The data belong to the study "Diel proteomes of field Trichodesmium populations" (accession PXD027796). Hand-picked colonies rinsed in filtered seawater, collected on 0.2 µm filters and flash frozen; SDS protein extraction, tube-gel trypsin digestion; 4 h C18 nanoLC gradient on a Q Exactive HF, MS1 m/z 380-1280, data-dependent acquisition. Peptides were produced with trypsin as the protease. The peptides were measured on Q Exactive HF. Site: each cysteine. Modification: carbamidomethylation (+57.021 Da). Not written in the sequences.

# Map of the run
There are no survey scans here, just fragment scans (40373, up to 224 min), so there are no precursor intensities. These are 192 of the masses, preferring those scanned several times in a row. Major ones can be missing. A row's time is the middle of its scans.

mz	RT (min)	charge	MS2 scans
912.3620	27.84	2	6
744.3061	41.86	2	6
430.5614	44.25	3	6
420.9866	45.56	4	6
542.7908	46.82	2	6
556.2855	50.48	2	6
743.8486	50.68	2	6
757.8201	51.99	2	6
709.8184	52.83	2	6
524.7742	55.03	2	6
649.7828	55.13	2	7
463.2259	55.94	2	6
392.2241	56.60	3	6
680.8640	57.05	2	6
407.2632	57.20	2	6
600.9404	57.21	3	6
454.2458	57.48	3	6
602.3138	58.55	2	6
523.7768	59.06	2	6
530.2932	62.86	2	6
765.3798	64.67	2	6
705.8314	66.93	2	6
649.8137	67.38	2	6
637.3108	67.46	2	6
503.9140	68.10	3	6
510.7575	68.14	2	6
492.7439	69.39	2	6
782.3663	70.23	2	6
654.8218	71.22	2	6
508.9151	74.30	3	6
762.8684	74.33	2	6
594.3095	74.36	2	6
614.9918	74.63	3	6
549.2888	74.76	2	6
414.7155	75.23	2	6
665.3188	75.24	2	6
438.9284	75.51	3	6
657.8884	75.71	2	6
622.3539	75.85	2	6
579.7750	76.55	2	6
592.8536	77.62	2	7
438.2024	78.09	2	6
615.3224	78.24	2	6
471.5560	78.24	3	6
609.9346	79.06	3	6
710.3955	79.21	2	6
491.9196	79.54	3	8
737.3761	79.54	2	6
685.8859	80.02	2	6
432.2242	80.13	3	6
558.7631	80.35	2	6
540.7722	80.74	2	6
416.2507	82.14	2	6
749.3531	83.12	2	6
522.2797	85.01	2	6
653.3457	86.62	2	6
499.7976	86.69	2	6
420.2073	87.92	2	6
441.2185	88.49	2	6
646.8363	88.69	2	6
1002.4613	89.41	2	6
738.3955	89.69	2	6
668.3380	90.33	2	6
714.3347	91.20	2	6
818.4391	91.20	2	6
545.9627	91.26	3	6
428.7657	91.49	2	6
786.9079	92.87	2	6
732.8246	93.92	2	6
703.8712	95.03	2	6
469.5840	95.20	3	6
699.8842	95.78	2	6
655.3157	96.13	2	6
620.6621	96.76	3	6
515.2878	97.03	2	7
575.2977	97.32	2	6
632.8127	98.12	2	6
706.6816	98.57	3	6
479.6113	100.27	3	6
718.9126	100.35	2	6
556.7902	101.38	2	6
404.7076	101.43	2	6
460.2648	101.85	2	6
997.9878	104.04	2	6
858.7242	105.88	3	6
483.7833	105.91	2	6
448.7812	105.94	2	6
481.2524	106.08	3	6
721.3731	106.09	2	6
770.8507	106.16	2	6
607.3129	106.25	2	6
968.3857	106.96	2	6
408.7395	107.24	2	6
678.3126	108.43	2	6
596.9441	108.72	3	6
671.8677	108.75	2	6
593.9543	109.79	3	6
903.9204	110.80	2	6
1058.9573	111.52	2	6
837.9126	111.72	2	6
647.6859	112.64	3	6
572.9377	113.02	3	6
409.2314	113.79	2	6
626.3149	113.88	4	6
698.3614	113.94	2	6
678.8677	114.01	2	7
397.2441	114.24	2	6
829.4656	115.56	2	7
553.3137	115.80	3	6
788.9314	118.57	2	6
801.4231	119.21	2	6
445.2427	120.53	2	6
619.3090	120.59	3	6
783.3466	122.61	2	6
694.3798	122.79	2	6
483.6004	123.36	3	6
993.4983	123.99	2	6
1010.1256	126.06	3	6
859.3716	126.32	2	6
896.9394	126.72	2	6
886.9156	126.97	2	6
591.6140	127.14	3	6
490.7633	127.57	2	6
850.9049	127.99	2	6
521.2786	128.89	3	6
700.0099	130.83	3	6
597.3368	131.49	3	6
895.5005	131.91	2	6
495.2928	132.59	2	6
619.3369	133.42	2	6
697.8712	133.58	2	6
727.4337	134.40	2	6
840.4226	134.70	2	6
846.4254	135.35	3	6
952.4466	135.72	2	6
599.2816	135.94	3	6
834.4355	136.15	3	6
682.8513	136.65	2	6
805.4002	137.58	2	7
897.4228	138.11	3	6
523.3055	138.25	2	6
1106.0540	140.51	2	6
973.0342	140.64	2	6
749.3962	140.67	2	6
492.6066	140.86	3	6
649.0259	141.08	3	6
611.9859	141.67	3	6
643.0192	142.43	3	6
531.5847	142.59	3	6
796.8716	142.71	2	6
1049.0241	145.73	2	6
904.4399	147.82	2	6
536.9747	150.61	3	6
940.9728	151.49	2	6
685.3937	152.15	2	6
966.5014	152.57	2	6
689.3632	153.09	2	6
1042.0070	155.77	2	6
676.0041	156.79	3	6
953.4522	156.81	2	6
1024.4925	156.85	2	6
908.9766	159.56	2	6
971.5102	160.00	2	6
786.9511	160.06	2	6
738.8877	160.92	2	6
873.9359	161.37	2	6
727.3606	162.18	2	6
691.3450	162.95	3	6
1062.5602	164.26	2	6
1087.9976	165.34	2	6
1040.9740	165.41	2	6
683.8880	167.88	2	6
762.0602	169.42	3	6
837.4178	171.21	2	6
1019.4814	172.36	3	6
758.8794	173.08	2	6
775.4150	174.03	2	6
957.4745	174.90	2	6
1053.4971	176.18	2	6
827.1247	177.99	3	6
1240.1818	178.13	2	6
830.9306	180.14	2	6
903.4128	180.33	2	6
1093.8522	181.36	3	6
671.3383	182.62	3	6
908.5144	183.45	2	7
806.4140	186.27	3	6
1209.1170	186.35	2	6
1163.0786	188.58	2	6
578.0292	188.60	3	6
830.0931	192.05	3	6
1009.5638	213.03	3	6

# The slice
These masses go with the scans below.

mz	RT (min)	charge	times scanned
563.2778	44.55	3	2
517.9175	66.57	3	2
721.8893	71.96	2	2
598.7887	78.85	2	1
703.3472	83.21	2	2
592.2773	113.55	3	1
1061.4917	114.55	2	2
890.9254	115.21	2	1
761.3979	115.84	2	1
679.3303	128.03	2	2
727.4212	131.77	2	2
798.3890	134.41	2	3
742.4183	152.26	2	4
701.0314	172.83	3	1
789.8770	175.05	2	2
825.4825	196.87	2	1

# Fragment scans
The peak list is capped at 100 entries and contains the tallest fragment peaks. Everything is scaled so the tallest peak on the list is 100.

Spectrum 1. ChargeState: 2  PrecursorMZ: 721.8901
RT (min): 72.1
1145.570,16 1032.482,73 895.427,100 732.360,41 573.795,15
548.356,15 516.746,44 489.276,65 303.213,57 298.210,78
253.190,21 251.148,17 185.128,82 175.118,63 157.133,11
Possible sequences:
1. IALLHYQDGEKR 99%
Explained peaks:
157.13 → a2
175.12 → y1
185.13 → b2
251.15 → int(LH)
298.21 → b3
303.21 → y2
489.28 → y4
516.75 → y8++
548.36 → b5
732.36 → y6
895.43 → y7
1032.48 → y8
1145.57 → y9

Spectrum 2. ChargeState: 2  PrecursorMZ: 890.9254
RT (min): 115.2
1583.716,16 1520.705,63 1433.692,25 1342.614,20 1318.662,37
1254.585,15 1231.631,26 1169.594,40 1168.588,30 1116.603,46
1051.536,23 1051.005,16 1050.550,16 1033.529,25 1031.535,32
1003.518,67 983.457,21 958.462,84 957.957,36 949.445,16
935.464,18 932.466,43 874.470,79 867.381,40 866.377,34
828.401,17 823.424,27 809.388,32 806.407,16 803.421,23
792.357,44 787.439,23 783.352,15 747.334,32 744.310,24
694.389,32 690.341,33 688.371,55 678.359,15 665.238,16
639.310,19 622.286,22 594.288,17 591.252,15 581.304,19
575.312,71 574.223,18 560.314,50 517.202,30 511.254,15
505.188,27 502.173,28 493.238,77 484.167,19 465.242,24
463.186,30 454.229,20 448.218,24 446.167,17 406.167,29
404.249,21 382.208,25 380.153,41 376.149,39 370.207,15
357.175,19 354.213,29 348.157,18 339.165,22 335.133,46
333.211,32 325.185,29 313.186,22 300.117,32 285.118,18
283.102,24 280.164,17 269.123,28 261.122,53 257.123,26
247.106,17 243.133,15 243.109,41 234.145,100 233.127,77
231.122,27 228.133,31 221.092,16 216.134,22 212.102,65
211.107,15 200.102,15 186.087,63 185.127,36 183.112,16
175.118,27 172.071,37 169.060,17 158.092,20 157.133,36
Possible sequences:
1. YPSS(fo)SDLESVQGSLQR 80%
2. YPS(fo)SSDLESVQGSLQR 10%
The site of the modification is ambiguous.
Explained peaks, assuming the first:
158.09 → y1-NH3
175.12 → y1
233.13 → a2
243.11 → b2-H2O
261.12 → b2
300.12 → int(PSS(fo))
348.16 → b3
463.19 → b4
560.31 → y5
665.24 → b6
688.37 → y6
787.44 → y7
809.39 → y15++
874.47 → y8
1003.52 → y9
1116.60 → y10
1231.63 → y11
1318.66 → y12
1433.69 → y13
1520.71 → y14

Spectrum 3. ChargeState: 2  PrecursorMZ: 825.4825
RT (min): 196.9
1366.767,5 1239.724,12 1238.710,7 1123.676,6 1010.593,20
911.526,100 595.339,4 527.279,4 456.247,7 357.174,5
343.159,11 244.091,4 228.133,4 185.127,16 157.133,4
Possible sequences:
1. ALVQDLVPVLEQVAR 90%
Explained peaks:
157.13 → a2
185.13 → b2
228.13 → int(VQ)
244.09 → int(QD)
343.16 → int(VQD)
357.17 → int(QDL)
527.28 → b5
911.53 → y8
1010.59 → y9
1123.68 → y10
1238.71 → y11
1366.77 → y12

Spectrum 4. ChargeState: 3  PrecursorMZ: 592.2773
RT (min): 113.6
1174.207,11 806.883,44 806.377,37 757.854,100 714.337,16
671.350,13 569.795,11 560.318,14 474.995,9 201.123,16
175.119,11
Possible sequences:
1. YPSSSDLESVQGSLQR with a sodium ion in place of a proton (+21.982 Da) (unlocalised) 40%
2. something else 60%
Explained peaks:
175.12 → y1
201.12 → int(SL)
560.32 → y5
569.80 → y10++
671.35 → y6-NH3
714.34 → y13++
757.85 → y14++
806.38 → y15++
806.88 → y15++ isotope

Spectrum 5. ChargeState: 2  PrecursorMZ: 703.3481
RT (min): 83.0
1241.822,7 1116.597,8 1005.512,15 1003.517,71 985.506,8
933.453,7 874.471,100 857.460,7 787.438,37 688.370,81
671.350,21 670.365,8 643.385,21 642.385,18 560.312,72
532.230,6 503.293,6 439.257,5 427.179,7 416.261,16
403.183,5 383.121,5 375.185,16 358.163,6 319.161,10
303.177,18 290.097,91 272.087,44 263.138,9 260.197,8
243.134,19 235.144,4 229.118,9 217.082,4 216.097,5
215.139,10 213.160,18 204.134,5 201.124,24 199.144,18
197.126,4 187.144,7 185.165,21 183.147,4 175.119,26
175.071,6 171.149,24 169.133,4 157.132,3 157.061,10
Possible sequences:
1. SSDLESVQGSIQR 50%
2. SSDLESVQGSLQR 50%
Leucine and isoleucine cannot be told apart here.
Explained peaks, assuming the first:
157.06 → b2-H2O
175.07 → b2
175.12 → y1
201.12 → int(SI)
215.14 → int(LE-CO)
217.08 → int(ES)
229.12 → int(DL)
243.13 → int(LE)
272.09 → b3-H2O
290.10 → b3
303.18 → y2
358.16 → int(DLE)
375.19 → a4
403.18 → b4
416.26 → y3
503.29 → y4
532.23 → b5
560.31 → y5
670.37 → y6-H2O
671.35 → y6-NH3
688.37 → y6
787.44 → y7
874.47 → y8
985.51 → y9-H2O
1003.52 → y9
1116.60 → y10

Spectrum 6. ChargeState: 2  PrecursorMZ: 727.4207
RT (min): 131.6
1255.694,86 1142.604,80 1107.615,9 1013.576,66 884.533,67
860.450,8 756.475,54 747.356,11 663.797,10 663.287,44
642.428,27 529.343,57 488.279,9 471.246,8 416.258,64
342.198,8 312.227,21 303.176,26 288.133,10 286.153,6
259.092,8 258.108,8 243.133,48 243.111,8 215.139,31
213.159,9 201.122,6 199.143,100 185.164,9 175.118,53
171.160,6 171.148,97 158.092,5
Possible sequences: no peptide assigned

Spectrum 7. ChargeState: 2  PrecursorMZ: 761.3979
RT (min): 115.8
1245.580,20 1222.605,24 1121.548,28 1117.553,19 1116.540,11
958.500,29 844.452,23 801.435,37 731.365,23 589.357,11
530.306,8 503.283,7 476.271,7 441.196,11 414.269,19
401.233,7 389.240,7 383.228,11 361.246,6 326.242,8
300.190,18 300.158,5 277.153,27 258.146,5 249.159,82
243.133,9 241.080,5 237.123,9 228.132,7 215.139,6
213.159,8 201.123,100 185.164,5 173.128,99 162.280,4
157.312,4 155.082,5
Possible sequences:
1. SLVTYNLNNNLEK 99%
Explained peaks:
173.13 → a2
185.16 → int(LV-CO)
201.12 → b2
213.16 → int(LV)
215.14 → int(LE-CO)
228.13 → int(NL)
243.13 → int(LE)
258.15 → y2-H2O
300.19 → b3
383.23 → b4-H2O
389.24 → y3
401.23 → b4
503.28 → y4
731.37 → y6
844.45 → y7
958.50 → y8
1116.54 → b10-NH3
1121.55 → y9
1222.61 → y10

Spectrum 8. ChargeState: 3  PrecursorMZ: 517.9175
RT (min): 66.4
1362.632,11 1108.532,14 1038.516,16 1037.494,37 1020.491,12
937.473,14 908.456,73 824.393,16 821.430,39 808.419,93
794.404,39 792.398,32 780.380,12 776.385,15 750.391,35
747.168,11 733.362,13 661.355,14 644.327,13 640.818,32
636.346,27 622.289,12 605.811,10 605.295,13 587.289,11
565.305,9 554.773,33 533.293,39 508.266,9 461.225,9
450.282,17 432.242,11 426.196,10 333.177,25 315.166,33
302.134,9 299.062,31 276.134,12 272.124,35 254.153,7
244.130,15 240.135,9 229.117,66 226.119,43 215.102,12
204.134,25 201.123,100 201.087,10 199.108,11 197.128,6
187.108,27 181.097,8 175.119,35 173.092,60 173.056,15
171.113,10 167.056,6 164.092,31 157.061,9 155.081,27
Possible sequences:
1. GDVATAESANADRFK 99%
Explained peaks:
173.06 → b2
244.13 → a3
272.12 → b3
302.13 → int(TAE)
426.20 → b5-H2O
450.28 → y3
554.77 → y10++
565.31 → y4
605.30 → y11++
636.35 → y5
640.82 → y12++
733.36 → y6-NH3
750.39 → y6
821.43 → y7
908.46 → y8
1020.49 → y9-NH3
1037.49 → y9
1108.53 → y10

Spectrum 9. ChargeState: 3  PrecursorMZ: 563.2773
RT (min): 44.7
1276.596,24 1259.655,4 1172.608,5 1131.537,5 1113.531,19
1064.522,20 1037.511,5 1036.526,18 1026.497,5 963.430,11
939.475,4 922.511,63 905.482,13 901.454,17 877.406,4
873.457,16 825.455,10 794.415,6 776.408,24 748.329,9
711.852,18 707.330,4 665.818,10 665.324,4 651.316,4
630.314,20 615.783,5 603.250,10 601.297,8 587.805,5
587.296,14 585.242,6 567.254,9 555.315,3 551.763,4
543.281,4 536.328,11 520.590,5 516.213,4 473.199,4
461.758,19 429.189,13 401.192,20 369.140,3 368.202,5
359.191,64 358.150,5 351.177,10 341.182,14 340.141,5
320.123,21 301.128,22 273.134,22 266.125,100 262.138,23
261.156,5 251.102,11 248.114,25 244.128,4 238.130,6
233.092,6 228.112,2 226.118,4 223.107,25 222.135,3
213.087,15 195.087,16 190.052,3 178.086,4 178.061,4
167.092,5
Possible sequences:
1. AGHYSSYPNRPVPDK 99%
Explained peaks:
167.09 → int(GH-CO)
195.09 → int(GH)
213.09 → int(PD)
223.11 → int(YS-CO)
233.09 → int(YS-H2O)
238.13 → a3
244.13 → y2-H2O
248.11 → b3-H2O
251.10 → int(YS)
262.14 → y2
266.13 → b3
273.13 → int(HY-CO)
301.13 → int(HY)
341.18 → y3-H2O
358.15 → int(GHY)
359.19 → y3
368.20 → int(PNR)
401.19 → a4
429.19 → b4
461.76 → y8++
516.21 → b5
520.59 → y13+++
543.28 → y9++
555.32 → y5
567.25 → b10++
585.24 → b6-H2O
603.25 → b6
615.78 → b11++
630.31 → y11++
665.32 → b12++
711.85 → y12++
825.46 → y7
905.48 → y8-NH3
922.51 → y8
1172.61 → y10
1259.66 → y11

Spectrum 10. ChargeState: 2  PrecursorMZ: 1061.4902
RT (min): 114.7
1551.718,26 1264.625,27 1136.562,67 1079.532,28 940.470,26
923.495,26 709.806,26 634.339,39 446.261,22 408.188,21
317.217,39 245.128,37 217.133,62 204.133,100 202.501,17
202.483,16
Possible sequences:
1. FPYTTTM(ox)QGPNYASTEIGK 99%
Explained peaks:
204.13 → y2
217.13 → a2
245.13 → b2
317.22 → y3
408.19 → b3
446.26 → y4
634.34 → y6
1079.53 → y10
1136.56 → y11

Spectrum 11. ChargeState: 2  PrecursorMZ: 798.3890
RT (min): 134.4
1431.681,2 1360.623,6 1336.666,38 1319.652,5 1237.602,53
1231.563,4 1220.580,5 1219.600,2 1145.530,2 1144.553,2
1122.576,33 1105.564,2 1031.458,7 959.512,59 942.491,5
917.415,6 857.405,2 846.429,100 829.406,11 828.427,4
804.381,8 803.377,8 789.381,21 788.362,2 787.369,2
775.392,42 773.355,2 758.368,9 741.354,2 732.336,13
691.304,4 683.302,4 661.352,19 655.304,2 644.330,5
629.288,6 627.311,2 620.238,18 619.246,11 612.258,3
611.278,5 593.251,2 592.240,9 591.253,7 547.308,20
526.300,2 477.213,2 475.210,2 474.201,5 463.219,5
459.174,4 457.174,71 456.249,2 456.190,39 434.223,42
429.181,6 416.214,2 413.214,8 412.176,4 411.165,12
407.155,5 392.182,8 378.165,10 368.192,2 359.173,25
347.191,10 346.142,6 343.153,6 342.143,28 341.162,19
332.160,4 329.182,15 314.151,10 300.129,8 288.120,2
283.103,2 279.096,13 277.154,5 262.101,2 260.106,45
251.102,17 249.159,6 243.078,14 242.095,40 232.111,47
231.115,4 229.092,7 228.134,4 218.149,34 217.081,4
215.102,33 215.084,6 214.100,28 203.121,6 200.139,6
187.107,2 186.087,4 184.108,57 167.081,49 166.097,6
Possible sequences:
1. QMVDYLANNLSEAK 99%
Explained peaks:
186.09 → int(AN)
187.11 → int(VD-CO)
200.14 → y2-H2O
203.12 → int(MV-CO)
215.10 → int(VD)
217.08 → int(SE)
218.15 → y2
228.13 → int(NL)
229.09 → int(NN)
231.12 → int(MV)
232.11 → a2
242.10 → b2-H2O
243.08 → b2-NH3
249.16 → int(YL-CO)
251.10 → int(DY-CO)
260.11 → b2
277.15 → int(YL)
279.10 → int(DY)
288.12 → int(SEA)
300.13 → int(ANN)
329.18 → y3-H2O
341.16 → b3-H2O
342.14 → b3-NH3
346.14 → int(MVD)
347.19 → y3
359.17 → b3
378.17 → int(VDY)
392.18 → int(DYL)
413.21 → int(LANN)
416.21 → y4-H2O
434.22 → y4
456.19 → b4-H2O
457.17 → b4-NH3
463.22 → int(DYLA)
474.20 → b4
547.31 → y5
620.24 → b5-NH3
661.35 → y6
732.34 → b6-H2O
758.37 → y7-NH3
775.39 → y7
789.38 → parent-H2O++
803.38 → b7-H2O
829.41 → y8-NH3
846.43 → y8
917.42 → b8-H2O
942.49 → y9-NH3
959.51 → y9
1031.46 → b9-H2O
1122.58 → y10
1145.53 → b10-NH3
1219.60 → y11-H2O
1220.58 → y11-NH3
1231.56 → b11-H2O
1237.60 → y11
1319.65 → y12-NH3
1336.67 → y12
1360.62 → b12-H2O

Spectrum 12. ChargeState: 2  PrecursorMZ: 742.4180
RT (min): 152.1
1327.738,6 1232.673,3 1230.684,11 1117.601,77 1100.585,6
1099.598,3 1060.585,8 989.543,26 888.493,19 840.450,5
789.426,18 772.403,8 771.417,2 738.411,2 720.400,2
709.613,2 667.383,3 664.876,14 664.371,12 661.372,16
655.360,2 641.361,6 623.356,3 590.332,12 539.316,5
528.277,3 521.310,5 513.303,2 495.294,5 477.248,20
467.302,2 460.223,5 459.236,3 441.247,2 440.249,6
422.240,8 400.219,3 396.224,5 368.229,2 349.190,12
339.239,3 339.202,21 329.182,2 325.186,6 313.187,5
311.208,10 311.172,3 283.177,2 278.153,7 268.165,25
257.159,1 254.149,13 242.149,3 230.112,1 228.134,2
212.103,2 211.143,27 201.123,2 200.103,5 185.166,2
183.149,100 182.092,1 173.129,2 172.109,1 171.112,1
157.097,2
Possible sequences:
1. GVPIGATVQAIQAMK 99%
Explained peaks:
157.10 → b2
171.11 → int(IG)
172.11 → int(QA-CO)
173.13 → int(TV-CO)
183.15 → int(PI-CO)
200.10 → int(QA)
201.12 → int(TV)
211.14 → int(PI)
212.10 → int(GAT-H2O)
228.13 → int(VQ)
230.11 → int(GAT)
242.15 → int(IQ)
254.15 → b3
268.17 → int(PIG)
278.15 → y2
311.17 → int(TVQ-H2O)
313.19 → int(QAI)
329.18 → int(TVQ)
339.20 → int(PIGA)
349.19 → y3
400.22 → int(ATVQ)
440.25 → int(PIGAT)
441.25 → int(QAIQ)
459.24 → y4-H2O
460.22 → y4-NH3
477.25 → y4
495.29 → b6
539.32 → int(PIGATV)
590.33 → y5
655.36 → y13-H2O++
661.37 → y6
664.37 → y13++
664.88 → y13++ isotope
772.40 → y7-NH3
789.43 → y7
888.49 → y8
989.54 → y9
1060.59 → y10
1099.60 → y11-H2O
1100.59 → y11-NH3
1117.60 → y11
1230.68 → y12
1327.74 → y13

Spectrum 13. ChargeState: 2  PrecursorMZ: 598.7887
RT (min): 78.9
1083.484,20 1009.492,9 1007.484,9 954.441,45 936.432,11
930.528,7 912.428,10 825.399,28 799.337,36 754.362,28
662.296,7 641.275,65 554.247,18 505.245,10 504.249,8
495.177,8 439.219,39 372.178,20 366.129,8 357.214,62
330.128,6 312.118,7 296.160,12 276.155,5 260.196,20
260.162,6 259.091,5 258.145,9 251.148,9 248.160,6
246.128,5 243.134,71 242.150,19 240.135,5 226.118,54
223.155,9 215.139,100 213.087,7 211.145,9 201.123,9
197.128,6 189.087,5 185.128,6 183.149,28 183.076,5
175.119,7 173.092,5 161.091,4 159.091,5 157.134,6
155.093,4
Possible sequences:
1. IEEAISDYEK 99%
Explained peaks:
157.13 → int(AI-CO)
185.13 → int(AI)
201.12 → int(IS)
215.14 → a2
243.13 → b2
258.15 → y2-H2O
259.09 → int(EE)
276.16 → y2
312.12 → int(EEA-H2O)
330.13 → int(EEA)
366.13 → int(SDY)
372.18 → b3
439.22 → y3
554.25 → y4
641.28 → y5
754.36 → y6
825.40 → y7
936.43 → y8-H2O
954.44 → y8
1083.48 → y9

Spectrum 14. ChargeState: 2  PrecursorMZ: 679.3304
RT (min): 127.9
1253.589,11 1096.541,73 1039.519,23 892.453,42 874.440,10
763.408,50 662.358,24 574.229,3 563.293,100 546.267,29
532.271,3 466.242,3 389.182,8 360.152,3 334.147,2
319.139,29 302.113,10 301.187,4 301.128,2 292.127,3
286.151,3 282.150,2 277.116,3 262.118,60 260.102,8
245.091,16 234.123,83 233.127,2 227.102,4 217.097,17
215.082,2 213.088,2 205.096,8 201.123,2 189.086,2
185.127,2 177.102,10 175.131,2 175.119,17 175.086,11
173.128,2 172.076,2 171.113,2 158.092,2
Possible sequences:
1. NFGFETVPYQR 99%
Explained peaks:
158.09 → y1-NH3
173.13 → int(TV-CO)
175.12 → y1
177.10 → int(FG-CO)
201.12 → int(TV)
205.10 → int(FG)
234.12 → a2
245.09 → b2-NH3
262.12 → b2
277.12 → int(FE)
286.15 → y2-NH3
292.13 → int(YQ)
301.13 → b3-H2O
302.11 → b3-NH3
319.14 → b3
389.18 → int(PYQ)
466.24 → y3
546.27 → y4-NH3
563.29 → y4
662.36 → y5
763.41 → y6
874.44 → y7-H2O
892.45 → y7
1039.52 → y8
1096.54 → y9

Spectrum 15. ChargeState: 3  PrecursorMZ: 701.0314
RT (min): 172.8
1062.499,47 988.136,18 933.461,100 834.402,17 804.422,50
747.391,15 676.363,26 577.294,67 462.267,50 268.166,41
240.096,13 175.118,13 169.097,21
Possible sequences:
1. QKEVALEQLEEQVDSLSR 90%
Explained peaks:
175.12 → y1
462.27 → y4
577.29 → y5
676.36 → y6
804.42 → y7
933.46 → y8
1062.50 → y9

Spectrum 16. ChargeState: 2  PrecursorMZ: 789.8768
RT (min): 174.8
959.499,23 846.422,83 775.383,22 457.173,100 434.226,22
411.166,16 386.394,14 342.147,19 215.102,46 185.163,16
Compared with scan 11, this peptide measures about 17.02 Da lighter. The peaks in common include scan 11's y4, y7, y8 and y9. Moved by the same mass: scan 11's b3 to 342.15, b4 to 457.17.
Possible sequences:
1. (pyro)-QMVDYLANNLSEAK 90%
Explained peaks:
215.10 → int(VD)
342.15 → b3
434.23 → y4
457.17 → b4
775.38 → y7
846.42 → y8
959.50 → y9

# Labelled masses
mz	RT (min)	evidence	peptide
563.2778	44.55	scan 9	AGHYSSYPNRPVPDK
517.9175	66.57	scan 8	GDVATAESANADRFK
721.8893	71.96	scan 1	IALLHYQDGEKR
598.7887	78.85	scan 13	IEEAISDYEK
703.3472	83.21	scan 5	SSDLESVQGSIQR (I or L uncertain)
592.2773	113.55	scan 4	YPSSSDLESVQGSLQR with a sodium ion in place of a proton (+21.982 Da) (unlocalised) (only a guess)
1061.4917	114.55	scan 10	FPYTTTM(ox)QGPNYASTEIGK
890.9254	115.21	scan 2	YPSS(fo)SDLESVQGSLQR (site uncertain)
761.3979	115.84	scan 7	SLVTYNLNNNLEK
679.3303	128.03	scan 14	NFGFETVPYQR
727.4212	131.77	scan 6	not assigned
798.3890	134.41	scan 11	QMVDYLANNLSEAK
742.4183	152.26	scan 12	GVPIGATVQAIQAMK
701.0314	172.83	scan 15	QKEVALEQLEEQVDSLSR
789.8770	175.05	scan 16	(pyro)-QMVDYLANNLSEAK
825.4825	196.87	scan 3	ALVQDLVPVLEQVAR